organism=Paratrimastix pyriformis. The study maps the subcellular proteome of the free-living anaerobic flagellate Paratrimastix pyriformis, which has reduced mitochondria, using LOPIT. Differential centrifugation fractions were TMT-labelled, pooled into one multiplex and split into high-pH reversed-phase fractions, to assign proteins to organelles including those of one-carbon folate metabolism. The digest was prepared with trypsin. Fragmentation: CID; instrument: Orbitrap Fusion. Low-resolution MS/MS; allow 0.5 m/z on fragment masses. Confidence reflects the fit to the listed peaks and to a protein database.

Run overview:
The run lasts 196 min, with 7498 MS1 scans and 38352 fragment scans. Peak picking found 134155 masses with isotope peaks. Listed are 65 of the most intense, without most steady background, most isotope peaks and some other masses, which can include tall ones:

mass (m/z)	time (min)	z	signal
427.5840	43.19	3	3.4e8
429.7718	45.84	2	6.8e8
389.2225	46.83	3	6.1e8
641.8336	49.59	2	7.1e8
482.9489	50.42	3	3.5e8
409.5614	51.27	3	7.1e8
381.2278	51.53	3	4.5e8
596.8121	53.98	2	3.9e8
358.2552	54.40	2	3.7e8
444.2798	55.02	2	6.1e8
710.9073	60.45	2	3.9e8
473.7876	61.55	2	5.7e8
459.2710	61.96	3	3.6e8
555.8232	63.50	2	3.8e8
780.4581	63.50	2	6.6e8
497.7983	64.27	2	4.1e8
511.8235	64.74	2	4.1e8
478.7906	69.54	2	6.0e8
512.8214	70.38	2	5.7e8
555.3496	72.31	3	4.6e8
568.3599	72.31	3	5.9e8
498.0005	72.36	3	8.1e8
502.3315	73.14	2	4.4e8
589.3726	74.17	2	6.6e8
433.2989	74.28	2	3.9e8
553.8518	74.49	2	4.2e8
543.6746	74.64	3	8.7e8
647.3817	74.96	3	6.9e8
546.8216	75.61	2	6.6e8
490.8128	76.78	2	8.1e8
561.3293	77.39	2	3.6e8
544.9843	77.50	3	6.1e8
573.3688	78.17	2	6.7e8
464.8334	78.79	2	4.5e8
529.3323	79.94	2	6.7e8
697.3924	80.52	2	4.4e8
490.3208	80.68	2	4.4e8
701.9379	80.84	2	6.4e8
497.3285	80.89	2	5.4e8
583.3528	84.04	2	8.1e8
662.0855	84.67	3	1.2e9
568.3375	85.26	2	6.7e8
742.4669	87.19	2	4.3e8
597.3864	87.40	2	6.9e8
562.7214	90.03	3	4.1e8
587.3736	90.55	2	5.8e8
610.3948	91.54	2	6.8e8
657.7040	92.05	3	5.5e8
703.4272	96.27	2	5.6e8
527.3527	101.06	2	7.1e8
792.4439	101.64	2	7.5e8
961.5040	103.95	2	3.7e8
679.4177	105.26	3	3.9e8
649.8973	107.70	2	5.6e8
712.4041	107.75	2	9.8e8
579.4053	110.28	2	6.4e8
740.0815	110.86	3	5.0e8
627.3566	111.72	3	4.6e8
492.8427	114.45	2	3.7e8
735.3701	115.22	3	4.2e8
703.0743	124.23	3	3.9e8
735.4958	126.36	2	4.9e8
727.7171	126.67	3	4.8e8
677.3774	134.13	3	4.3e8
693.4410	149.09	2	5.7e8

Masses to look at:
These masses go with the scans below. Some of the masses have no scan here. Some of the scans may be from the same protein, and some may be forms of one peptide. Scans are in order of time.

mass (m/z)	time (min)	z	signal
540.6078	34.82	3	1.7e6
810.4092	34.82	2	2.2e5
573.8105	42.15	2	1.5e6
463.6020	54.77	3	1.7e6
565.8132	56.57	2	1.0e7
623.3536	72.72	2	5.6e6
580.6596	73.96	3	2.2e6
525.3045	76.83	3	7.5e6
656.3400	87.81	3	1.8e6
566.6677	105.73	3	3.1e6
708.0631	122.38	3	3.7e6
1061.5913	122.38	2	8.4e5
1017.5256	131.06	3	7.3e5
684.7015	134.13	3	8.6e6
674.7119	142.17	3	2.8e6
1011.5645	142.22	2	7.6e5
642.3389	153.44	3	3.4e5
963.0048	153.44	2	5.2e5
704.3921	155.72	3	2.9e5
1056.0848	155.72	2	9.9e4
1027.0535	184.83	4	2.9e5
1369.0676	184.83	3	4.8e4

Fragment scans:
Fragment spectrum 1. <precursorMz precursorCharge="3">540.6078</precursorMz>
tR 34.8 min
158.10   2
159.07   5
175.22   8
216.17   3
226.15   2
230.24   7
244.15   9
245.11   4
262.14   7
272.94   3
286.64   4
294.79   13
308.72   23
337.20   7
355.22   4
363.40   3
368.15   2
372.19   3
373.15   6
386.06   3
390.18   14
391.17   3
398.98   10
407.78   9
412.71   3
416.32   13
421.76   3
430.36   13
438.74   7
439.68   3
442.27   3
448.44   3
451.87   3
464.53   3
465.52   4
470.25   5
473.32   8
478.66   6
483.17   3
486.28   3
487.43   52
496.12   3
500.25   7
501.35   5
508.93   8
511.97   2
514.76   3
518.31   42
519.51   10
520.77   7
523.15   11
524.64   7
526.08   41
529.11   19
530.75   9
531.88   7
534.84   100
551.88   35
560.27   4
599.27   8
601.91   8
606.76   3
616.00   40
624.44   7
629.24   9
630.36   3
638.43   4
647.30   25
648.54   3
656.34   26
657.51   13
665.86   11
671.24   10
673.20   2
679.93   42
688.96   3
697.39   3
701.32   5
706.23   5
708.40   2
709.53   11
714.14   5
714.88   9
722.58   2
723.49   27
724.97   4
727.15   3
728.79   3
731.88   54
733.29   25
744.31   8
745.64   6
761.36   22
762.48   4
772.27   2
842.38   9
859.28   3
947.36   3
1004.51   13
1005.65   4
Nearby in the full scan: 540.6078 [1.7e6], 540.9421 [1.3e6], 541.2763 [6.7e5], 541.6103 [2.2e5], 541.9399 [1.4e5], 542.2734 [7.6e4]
Marked peaks:
y1 +R 175.22
y2 +S 262.14
y3 +Q 390.18
y4 +Q 518.31
y5 +E 647.30
y6 +N 761.36
y7 +W 947.36
y8 +G 1004.51
b3²⁺ +[+229.1629]-RTE 308.72
b5²⁺ +GW 430.36
b6²⁺ +N 487.43
b7²⁺ +E 551.88
b8²⁺ +Q 616.00
b9²⁺ +Q 679.93
b10²⁺ +S 723.49
y1-NH3 158.10
y4-H2O 500.25
y6-NH3 744.31
b2-NH3 470.25
b4-NH3 656.34
y2-H2O or b2²⁺ 244.15
precursor-H2O³⁺ 534.84
immonium W 159.07
y3 iso1 391.17
y4 iso1 519.51
b4-NH3 iso1 657.51
y6 iso1 762.48
y8 iso1 1005.65
Rank 1: [+229.1629]-RTEGWNEQQSR (very strong)

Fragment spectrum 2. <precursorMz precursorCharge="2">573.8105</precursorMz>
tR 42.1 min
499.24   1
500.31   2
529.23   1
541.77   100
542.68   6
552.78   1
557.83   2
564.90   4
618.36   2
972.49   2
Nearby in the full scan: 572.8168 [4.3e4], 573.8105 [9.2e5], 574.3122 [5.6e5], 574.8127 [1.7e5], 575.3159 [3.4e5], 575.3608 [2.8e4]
Marked peaks:
b3 +[+229.1629]-QM[+15.9949]I 618.36
b7 972.49
precursor-H2O²⁺ 564.90
Rank 1: [+229.1629]-QM[+15.9949]IPAGER (strong)

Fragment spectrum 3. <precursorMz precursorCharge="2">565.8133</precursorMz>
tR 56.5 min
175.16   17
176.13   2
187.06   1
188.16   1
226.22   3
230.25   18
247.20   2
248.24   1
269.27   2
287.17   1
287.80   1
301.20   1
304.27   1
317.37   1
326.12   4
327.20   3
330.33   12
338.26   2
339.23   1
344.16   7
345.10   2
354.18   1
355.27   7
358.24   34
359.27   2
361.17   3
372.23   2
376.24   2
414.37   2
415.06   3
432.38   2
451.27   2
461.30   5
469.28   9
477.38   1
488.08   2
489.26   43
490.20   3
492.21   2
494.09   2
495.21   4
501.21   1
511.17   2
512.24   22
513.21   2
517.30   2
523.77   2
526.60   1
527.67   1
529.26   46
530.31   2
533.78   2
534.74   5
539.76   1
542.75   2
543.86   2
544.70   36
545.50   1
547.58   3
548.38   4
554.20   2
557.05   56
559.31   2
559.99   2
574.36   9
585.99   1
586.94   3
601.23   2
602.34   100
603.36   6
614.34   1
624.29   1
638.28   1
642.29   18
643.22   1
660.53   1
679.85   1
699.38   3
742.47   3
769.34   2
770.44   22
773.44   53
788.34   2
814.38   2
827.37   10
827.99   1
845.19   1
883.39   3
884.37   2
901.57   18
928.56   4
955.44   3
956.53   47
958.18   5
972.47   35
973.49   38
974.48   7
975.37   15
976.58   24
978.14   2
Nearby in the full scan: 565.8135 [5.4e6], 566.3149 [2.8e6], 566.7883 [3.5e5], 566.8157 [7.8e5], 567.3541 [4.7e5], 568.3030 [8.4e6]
Marked peaks:
y1 +R 175.16
y3 +GE 361.17
y5 +PA 529.26
y6 +I 642.29
y7 +M 773.44
b1 +[+229.1629]-Q 358.24
b2 +M 489.26
b3 +I 602.34
b4 +P 699.38
b5 +A 770.44
b6 +G 827.37
b7 +E 956.53
y3-NH3 344.16
y5-H2O 511.17
y5-NH3 512.24
a1 330.33
a2 461.30
a3 574.36
a5 742.47
a7 928.56
precursor-H2O²⁺ 557.05
b1 iso1 359.27
b2 iso1 490.20
y5-NH3 iso1 513.21
y5 iso1 530.31
b3 iso1 603.36
y6 iso1 643.22
Rank 1: [+229.1629]-QMIPAGER (very strong)

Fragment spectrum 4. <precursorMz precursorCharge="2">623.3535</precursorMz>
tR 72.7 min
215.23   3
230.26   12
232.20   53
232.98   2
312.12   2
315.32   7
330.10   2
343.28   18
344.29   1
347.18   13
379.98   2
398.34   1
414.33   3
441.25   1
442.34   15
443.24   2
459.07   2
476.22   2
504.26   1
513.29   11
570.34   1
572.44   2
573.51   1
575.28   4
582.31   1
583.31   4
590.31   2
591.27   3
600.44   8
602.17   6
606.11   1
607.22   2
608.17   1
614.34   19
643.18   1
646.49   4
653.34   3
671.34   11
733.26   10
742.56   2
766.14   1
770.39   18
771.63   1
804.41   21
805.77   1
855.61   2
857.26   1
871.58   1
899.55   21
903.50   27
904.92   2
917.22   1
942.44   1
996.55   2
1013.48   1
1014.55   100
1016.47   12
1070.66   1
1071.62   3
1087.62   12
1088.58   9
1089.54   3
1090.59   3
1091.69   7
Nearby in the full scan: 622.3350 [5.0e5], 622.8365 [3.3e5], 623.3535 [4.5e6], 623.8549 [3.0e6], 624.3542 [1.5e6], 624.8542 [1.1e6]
Marked peaks:
y2 +GR 232.20
y3 +D 347.18
y5 +VE 575.28
y6 +A 646.49
y7 +S 733.26
y8 +A 804.41
y9 +V 903.50
b1 +[+229.1629]-L 343.28
b2 +V 442.34
b3 +A 513.29
b4 +S 600.44
b5 +A 671.34
b6 +V 770.39
b7 +E 899.55
b8 +D 1014.55
b9 +G 1071.62
y2-NH3 215.23
y3-NH3 330.10
b5-H2O 653.34
a1 315.32
a2 414.33
precursor-H2O²⁺ 614.34
b2 iso1 443.24
Rank 1: [+229.1629]-LVASAVEDGR (very strong)

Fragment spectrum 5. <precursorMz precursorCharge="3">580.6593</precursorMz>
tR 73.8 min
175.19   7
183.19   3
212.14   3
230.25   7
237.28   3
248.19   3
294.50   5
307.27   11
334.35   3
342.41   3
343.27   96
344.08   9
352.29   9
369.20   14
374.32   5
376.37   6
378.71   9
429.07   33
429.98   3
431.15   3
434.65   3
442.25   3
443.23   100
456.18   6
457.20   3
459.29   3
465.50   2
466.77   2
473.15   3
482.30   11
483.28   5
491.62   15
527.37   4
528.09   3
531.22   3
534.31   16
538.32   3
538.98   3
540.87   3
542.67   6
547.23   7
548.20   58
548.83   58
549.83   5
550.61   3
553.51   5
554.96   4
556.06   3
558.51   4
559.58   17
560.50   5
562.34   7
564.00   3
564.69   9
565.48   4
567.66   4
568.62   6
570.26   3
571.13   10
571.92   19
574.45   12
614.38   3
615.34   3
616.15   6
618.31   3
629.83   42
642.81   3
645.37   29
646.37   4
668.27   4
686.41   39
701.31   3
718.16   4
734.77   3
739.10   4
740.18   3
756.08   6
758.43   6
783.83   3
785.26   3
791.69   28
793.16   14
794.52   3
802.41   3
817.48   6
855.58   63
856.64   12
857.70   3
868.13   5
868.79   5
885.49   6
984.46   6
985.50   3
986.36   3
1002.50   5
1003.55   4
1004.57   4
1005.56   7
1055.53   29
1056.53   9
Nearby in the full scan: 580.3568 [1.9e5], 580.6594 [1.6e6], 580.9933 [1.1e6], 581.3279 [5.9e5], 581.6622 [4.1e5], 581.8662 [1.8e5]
Marked peaks:
y1 +R 175.19
y3 +PP 369.20
y4 +L 482.30
y5 +Y 645.37
y6 +I 758.43
y7 +P 855.58
y8 +E 984.46
y9 +A 1055.53
b3 +[+229.1629]-SRP 570.26
b4²⁺ +D 343.27
b5²⁺ +A 378.71
b6 +E 885.49
b6²⁺ 443.23
b7²⁺ +P 491.62
b8²⁺ +I 548.20
b9²⁺ +Y 629.83
b10²⁺ +L 686.41
y3-NH3 352.29
y4 iso1 483.28
y5 iso1 646.37
y7 iso1 856.64
y8 iso1 985.50
y9 iso1 1056.53
Rank 1: [+229.1629]-SRPDAEPIYLPPR (very strong)

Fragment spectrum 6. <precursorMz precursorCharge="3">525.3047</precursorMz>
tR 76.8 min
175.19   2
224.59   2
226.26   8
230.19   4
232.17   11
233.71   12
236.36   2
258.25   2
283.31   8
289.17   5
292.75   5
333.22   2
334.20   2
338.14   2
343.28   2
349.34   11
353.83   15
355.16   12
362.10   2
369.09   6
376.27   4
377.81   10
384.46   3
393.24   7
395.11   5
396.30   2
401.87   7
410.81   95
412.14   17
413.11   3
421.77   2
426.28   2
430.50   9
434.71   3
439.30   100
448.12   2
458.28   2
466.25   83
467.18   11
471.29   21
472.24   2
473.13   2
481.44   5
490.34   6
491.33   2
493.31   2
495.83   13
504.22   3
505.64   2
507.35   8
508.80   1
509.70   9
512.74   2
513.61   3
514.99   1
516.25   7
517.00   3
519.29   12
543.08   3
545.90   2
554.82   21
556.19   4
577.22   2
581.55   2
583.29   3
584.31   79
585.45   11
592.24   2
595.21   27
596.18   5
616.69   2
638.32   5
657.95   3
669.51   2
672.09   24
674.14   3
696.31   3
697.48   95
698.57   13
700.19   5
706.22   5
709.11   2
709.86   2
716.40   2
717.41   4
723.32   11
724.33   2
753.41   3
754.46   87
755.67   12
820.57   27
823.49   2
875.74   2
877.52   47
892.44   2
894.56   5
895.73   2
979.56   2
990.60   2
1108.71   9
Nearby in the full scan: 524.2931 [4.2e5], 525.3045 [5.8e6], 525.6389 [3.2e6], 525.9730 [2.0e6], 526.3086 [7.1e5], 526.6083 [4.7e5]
Marked peaks:
y1 +R 175.19
y2 +G 232.17
y3 +H 369.09
y4 +P 466.25
y4²⁺ 233.71
y5 +E 595.21
y6 +Q 723.32
y7²⁺ +P 410.81
y8 +G 877.52
y8²⁺ 439.30
y9 +L 990.60
y9²⁺ 495.83
b1 +[+229.1629]-L 343.28
b2 +Q 471.29
b3 +L 584.31
b4 +L 697.48
b4²⁺ 349.34
b5 +G 754.46
b5²⁺ 377.81
b7 +PQ 979.56
b7²⁺ 490.34
b8 +E 1108.71
b8²⁺ 554.82
b10²⁺ +PH 672.09
precursor-H2O³⁺ 519.29
y4 iso1 467.18
b2 iso1 472.24
b3 iso1 585.45
y5 iso1 596.18
b4 iso1 698.57
y6 iso1 724.33
Rank 1: [+229.1629]-LQLLGPQEPHGR (very strong)

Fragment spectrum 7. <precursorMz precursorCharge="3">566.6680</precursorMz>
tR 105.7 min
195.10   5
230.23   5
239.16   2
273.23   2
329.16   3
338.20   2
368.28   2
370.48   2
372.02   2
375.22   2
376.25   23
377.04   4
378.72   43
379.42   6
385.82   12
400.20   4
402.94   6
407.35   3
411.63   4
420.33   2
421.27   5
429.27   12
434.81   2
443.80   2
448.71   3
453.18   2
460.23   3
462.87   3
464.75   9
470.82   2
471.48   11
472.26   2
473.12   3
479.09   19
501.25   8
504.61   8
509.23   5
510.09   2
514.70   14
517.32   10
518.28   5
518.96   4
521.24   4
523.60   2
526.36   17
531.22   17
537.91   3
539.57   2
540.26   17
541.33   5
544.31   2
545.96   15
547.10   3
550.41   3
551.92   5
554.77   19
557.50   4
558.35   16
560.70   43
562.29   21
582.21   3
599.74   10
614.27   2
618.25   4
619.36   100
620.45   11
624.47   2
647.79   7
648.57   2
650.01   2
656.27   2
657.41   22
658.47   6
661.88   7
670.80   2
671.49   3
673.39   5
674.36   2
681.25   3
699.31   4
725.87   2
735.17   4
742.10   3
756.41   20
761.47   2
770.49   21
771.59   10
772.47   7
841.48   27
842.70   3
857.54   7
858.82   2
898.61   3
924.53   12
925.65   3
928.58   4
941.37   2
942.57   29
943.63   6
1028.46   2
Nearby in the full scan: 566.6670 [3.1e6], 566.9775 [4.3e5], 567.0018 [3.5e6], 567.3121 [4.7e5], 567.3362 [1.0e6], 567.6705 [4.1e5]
Marked peaks:
y1 +K[+229.1629] 376.25
y2 +W 562.29
y3 +G 619.36
y4 +H 756.41
y4²⁺ 378.72
y5 +T 857.54
y5²⁺ 429.27
y6 +A 928.58
y6²⁺ 464.75
b2 +[+229.1629]-AV 400.20
b4 +AW 657.41
b5 +I 770.49
b5²⁺ 385.82
b6 +A 841.48
b7 +T 942.57
b8²⁺ +H 540.26
b10²⁺ +GW 661.88
y2-H2O 544.31
b7-H2O 924.53
b8-H2O²⁺ 531.22
a1 273.23
precursor-H2O³⁺ 560.70
y3 iso1 620.45
b4 iso1 658.47
b5 iso1 771.59
b7-H2O iso1 925.65
b7 iso1 943.63
Rank 1: [+229.1629]-AVAWIATHGWK[+229.1629] (very strong)

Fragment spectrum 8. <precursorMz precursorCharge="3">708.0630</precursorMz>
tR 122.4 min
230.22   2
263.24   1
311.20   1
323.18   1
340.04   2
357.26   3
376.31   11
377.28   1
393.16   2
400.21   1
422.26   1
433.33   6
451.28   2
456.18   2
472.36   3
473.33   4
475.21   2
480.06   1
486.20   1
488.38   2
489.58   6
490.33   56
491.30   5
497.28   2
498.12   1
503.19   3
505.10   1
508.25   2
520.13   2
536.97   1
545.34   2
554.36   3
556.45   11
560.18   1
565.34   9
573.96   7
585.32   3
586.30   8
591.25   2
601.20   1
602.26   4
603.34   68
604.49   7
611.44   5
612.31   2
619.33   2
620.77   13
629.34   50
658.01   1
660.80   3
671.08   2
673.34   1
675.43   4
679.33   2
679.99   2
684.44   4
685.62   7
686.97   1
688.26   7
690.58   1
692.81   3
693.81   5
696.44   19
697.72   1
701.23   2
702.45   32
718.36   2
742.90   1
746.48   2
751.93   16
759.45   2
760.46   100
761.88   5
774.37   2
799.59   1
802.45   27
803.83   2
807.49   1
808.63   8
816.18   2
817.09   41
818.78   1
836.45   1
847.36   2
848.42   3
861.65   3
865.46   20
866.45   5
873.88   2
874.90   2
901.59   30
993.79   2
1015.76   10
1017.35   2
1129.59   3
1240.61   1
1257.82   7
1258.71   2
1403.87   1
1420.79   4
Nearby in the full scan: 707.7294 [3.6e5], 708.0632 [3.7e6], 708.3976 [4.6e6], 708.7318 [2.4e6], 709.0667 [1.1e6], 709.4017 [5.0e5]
Marked peaks:
y1 +K[+229.1629] 376.31
y2 +N 490.33
y3 +I 603.34
y4 +V 702.45
y5²⁺ +Y 433.33
y7²⁺ +NQ 554.36
y8²⁺ +N 611.44
y9²⁺ +V 660.80
b4 802.45
b5 +V 901.59
b6 +N 1015.76
b7 +N 1129.59
b7²⁺ 565.34
b8 +Q 1257.82
b8²⁺ 629.34
b9 +Y 1420.79
b10²⁺ +V 760.46
b11²⁺ +I 817.09
b12²⁺ +N 873.88
y2-H2O 472.36
y2-NH3 473.33
y3-H2O 585.32
y3-NH3 586.30
y4-H2O 684.44
a3 675.43
b2 or b7-H2O²⁺ 556.45
b8-H2O²⁺ or b8-NH3²⁺ 620.77
y5 or y12²⁺ 865.46
y1 iso1 377.28
y2 iso1 491.30
y3 iso1 604.49
b8 iso1 1258.71
Rank 1: [+229.1629]-YYFVVNNQYVINK[+229.1629] (very strong)

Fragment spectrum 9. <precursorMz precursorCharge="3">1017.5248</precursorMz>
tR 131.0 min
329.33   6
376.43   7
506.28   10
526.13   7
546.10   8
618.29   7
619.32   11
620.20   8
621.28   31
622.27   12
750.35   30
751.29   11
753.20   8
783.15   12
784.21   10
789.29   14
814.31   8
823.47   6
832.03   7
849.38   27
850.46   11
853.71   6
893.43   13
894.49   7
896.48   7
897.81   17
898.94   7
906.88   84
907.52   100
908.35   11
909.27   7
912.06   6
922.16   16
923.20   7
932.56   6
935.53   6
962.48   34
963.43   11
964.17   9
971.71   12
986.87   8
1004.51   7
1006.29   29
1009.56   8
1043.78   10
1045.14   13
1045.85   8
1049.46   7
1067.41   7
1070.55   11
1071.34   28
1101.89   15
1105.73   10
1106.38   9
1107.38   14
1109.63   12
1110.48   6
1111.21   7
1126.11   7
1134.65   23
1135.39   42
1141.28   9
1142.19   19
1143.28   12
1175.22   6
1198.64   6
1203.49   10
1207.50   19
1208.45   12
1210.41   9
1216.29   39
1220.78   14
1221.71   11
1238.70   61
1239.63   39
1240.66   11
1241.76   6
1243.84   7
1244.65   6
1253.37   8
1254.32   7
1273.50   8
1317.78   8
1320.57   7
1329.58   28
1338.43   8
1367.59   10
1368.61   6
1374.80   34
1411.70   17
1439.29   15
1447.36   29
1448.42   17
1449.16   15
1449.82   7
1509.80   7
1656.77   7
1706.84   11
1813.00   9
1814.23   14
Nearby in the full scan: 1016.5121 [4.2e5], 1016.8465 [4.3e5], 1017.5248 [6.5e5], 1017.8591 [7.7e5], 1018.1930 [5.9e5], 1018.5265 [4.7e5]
Marked peaks:
y6 789.29
y10²⁺ 753.20
y13 +PPL 1813.00
y13²⁺ 906.88
y14²⁺ +E 971.71
y15²⁺ +F 1045.14
y16²⁺ +L 1101.89
b2 +[+229.1629]-FE 506.28
b3 +D 621.28
b4 +E 750.35
b5 +V 849.38
b6 +L 962.48
b7 +F 1109.63
b8 +E 1238.70
b17²⁺ 1253.37
y17-H2O²⁺ 1142.19
b3 iso1 622.27
b4 iso1 751.29
b5 iso1 850.46
b6 iso1 963.43
b7 iso1 1110.48
b8 iso1 1239.63
Rank 1: [+229.1629]-FEDEVLFEPPLTK[+229.1629]EENEIEER (strong)

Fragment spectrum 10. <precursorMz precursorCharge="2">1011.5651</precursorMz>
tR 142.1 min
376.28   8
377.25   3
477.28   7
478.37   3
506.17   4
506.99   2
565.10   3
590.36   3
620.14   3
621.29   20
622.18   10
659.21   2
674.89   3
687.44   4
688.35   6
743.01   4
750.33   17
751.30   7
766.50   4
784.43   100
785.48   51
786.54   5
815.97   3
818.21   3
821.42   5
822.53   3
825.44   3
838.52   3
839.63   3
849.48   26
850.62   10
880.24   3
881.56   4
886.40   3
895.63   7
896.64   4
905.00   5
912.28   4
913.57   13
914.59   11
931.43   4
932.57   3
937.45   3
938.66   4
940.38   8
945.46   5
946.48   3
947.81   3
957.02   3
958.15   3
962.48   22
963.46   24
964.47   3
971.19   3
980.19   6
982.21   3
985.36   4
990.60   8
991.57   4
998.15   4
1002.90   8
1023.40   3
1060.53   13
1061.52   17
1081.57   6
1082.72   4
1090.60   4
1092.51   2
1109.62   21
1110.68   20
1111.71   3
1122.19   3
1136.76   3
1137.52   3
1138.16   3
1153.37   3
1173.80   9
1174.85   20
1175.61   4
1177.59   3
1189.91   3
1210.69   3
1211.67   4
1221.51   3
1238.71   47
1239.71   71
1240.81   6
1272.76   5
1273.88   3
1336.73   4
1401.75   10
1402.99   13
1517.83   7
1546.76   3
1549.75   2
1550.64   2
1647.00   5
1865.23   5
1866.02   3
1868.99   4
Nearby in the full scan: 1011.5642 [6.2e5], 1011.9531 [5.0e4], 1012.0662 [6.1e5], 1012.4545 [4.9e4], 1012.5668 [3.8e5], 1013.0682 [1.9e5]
Compared with scan 9, this peptide measures about 1028.44 Da lighter. Shared peaks include that scan's b2, b3, b4, b5, b6, b7 and b8. Shifted by that mass: that scan's y13 to 784.43 (y5 here).
Marked peaks:
y1 +K[+229.1629] 376.28
y2 +T 477.28
y3 +L 590.36
y4 +P 687.44
y5 +P 784.43
y6 +E 913.57
y7 +F 1060.53
y8 +L 1173.80
y9 +V 1272.76
y10 +E 1401.75
b2 +[+229.1629]-FE 506.17
b3 +D 621.29
b4 +E 750.33
b5 +V 849.48
b6 +L 962.48
b7 +F 1109.62
b8 +E 1238.71
b12 1647.00
y5-H2O 766.50
y6-H2O 895.63
a5 821.42
a11 1517.83
b3 iso1 622.18
b4 iso1 751.30
y5 iso1 785.48
b5 iso1 850.62
y9 iso1 1273.88
Rank 1: [+229.1629]-FEDEVLFEPPLTK[+229.1629] (very strong)

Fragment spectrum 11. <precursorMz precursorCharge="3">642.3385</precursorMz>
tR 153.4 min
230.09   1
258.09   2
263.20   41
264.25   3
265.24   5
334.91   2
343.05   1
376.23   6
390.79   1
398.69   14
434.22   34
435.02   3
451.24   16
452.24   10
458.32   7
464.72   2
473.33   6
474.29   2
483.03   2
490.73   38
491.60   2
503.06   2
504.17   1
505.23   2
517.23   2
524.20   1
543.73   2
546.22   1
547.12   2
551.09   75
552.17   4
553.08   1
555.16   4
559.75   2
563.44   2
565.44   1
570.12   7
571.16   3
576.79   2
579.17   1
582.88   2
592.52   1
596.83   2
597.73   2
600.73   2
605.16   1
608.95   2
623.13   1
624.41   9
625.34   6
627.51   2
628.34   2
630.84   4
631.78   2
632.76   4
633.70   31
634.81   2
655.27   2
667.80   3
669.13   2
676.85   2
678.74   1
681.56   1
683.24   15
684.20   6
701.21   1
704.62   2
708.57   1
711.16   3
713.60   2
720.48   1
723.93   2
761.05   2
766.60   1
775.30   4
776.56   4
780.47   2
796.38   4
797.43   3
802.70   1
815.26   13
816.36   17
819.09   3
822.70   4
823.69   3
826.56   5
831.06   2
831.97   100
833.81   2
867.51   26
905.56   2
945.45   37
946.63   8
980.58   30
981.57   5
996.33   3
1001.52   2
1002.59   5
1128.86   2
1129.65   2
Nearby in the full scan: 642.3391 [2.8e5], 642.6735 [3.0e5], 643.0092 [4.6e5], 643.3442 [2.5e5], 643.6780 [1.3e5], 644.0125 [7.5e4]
Marked peaks:
y2 +PF 263.20
y3 +L 376.23
y8 945.45
y10 +AL 1129.65
b2 +[+229.1629]-FQ 505.23
b4 +YQ 796.38
b4²⁺ 398.69
b5 +A 867.51
b5²⁺ 434.22
b6 +L 980.58
b6²⁺ 490.73
b12²⁺ 831.97
y8 iso1 946.63
b6 iso1 981.57
Rank 1: [+229.1629]-FQYQALPSQEQLPF (very strong)

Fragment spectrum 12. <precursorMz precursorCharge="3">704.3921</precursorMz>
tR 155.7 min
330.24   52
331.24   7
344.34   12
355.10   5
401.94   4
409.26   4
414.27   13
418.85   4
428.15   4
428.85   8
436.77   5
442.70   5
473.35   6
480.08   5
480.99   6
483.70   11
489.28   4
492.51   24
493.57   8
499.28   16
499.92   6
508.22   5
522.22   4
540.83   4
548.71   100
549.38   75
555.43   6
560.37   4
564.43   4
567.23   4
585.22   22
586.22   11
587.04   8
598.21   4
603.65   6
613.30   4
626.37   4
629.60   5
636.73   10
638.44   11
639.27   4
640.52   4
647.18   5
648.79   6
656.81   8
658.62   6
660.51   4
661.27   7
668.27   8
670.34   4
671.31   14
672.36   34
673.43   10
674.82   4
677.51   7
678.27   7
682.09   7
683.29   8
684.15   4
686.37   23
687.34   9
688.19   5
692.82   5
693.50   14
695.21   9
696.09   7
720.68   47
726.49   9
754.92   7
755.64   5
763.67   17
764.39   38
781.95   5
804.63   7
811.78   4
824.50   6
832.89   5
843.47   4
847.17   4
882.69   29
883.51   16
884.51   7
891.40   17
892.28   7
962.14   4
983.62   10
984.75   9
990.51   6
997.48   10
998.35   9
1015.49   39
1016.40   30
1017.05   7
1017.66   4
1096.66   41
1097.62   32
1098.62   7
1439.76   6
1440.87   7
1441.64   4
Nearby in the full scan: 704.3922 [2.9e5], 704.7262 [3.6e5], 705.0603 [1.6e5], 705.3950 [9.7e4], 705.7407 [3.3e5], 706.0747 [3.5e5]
Marked peaks:
y3 +PTL 330.24
y6 +PSA 585.22
y7 +S 672.36
y10 +PFV 1015.49
b2 +[+229.1629]-AL 414.27
b5 +PSQ 726.49
b7 +EQ 983.62
b8 +L 1096.66
b10²⁺ +PF 671.31
b11 +V 1439.76
b11²⁺ 720.68
b12²⁺ +S 764.39
b15²⁺ +PSA 891.40
b17²⁺ +PT 990.51
y10-H2O 997.48
b15-H2O²⁺ 882.69
y6 iso1 586.22
y7 iso1 673.43
y10 iso1 1016.40
b8 iso1 1097.62
b11 iso1 1440.87
Rank 1: [+229.1629]-ALPSQEQLPFVSPSAPTL (strong)

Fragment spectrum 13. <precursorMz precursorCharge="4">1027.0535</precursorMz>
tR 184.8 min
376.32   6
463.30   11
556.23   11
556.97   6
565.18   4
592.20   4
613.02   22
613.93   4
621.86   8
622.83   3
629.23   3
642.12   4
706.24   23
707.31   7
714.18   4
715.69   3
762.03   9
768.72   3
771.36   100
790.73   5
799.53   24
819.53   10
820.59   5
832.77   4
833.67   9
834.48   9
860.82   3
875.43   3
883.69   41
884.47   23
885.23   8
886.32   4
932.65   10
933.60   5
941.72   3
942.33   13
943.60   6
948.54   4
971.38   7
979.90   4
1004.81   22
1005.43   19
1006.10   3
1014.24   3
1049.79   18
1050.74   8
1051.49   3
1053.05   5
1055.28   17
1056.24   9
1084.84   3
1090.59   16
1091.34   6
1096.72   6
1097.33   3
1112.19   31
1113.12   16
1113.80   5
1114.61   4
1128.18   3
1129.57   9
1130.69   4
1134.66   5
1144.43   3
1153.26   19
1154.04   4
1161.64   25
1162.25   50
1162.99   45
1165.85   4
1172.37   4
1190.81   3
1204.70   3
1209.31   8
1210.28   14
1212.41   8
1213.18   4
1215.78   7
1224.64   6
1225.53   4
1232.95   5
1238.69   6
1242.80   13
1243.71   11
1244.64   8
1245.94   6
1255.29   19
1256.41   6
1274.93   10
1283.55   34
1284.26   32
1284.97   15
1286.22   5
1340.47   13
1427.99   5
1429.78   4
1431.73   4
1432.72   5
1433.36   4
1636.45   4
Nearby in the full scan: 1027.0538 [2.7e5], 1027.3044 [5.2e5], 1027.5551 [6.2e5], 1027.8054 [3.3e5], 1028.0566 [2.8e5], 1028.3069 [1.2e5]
Marked peaks:
y1 +K[+229.1629] 376.32
y2 +S 463.30
y3 +E 592.20
y4 +N 706.24
y5 +I 819.53
y6 +L 932.65
y15²⁺ 1004.81
y16²⁺ +T 1055.28
y17²⁺ +N 1112.19
y18²⁺ +V 1161.64
y21²⁺ +GSV 1283.55
b5 771.36
b7 +LS 971.38
b9 +GT 1129.57
b10 +I 1242.80
b14²⁺ 799.53
b17²⁺ +SVV 942.33
b19²⁺ +NT 1049.79
b23²⁺ 1284.97
b10-H2O 1224.64
b21-H2O²⁺ 1162.99
b22-H2O²⁺ 1212.41
y4 iso1 707.31
y5 iso1 820.59
y6 iso1 933.60
b9 iso1 1130.69
b10-H2O iso1 1225.53
b10 iso1 1243.71
Rank 1: [+229.1629]-SPLDELSGTIGQIGSVVNTPFVQQYGQQLINESK[+229.1629] (very strong)

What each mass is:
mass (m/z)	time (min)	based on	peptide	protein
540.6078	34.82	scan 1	[+229.1629]-RTEGWNEQQSR	Calponin-homology (CH) domain-containing protein (A0ABQ8UJ58)
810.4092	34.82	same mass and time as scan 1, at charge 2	[+229.1629]-RTEGWNEQQSR	Calponin-homology (CH) domain-containing protein (A0ABQ8UJ58)
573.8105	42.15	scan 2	[+229.1629]-QM[+15.9949]IPAGER	Uncharacterized protein (A0ABQ8UD02)
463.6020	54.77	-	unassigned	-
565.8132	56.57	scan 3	[+229.1629]-QMIPAGER	Uncharacterized protein (A0ABQ8UD02)
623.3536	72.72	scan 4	[+229.1629]-LVASAVEDGR	Calponin-homology (CH) domain-containing protein (A0ABQ8UJ58)
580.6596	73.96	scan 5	[+229.1629]-SRPDAEPIYLPPR	Protein YIF1 (A0ABQ8UNL5)
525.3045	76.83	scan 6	[+229.1629]-LQLLGPQEPHGR	Cysteine desulfurase (A0ABQ8UIG4)
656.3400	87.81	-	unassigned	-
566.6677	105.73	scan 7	[+229.1629]-AVAWIATHGWK[+229.1629]	Cysteine desulfurase (A0ABQ8UIG4)
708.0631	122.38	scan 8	[+229.1629]-YYFVVNNQYVINK[+229.1629]	Protein YIF1 (A0ABQ8UNL5)
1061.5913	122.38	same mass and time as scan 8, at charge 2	[+229.1629]-YYFVVNNQYVINK[+229.1629]	Protein YIF1 (A0ABQ8UNL5)
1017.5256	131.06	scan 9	[+229.1629]-FEDEVLFEPPLTK[+229.1629]EENEIEER	Cation/H+ exchanger protein 1 (A0ABQ8U7P9)
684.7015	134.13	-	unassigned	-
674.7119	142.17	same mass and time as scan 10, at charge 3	[+229.1629]-FEDEVLFEPPLTK[+229.1629]	Cation/H+ exchanger protein 1 (A0ABQ8U7P9)
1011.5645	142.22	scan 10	[+229.1629]-FEDEVLFEPPLTK[+229.1629]	Cation/H+ exchanger protein 1 (A0ABQ8U7P9)
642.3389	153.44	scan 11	[+229.1629]-FQYQALPSQEQLPF	Uncharacterized protein (A0ABQ8UD02)
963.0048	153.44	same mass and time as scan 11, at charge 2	[+229.1629]-FQYQALPSQEQLPF	Uncharacterized protein (A0ABQ8UD02)
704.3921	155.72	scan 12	[+229.1629]-ALPSQEQLPFVSPSAPTL	Uncharacterized protein (A0ABQ8UD02)
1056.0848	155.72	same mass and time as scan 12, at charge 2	[+229.1629]-ALPSQEQLPFVSPSAPTL	Uncharacterized protein (A0ABQ8UD02)
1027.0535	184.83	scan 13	[+229.1629]-SPLDELSGTIGQIGSVVNTPFVQQYGQQLINESK[+229.1629]	Protein YIF1 (A0ABQ8UNL5)
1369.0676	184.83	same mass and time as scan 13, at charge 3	[+229.1629]-SPLDELSGTIGQIGSVVNTPFVQQYGQQLINESK[+229.1629]	Protein YIF1 (A0ABQ8UNL5)

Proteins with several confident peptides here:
- Scans 1 and 4: 2 peptides of Calponin-homology (CH) domain-containing protein (PAPYR_4786, A0ABQ8UJ58). These scans cover residues 104-114 and 284-293 of its 303 residues.
- Scans 2, 3, 11 and 12: 3 peptides of Uncharacterized protein (PAPYR_7429, A0ABQ8UD02). These scans cover residues 136-143 and 238-259 of its 259 residues.
- Scans 5, 8 and 13: 3 peptides of Protein YIF1 (PAPYR_3944, A0ABQ8UNL5). These scans cover residues 44-77, 91-103 and 124-136 of its 295 residues.
- Scans 6 and 7: 2 peptides of Cysteine desulfurase (PAPYR_6160, A0ABQ8UIG4). These scans cover residues 435-446 and 550-560 of its 590 residues.
- Scans 9 and 10: 2 peptides of Cation/H+ exchanger protein 1 (PAPYR_9702, A0ABQ8U7P9). These scans cover residues 60-80 of its 1745 residues.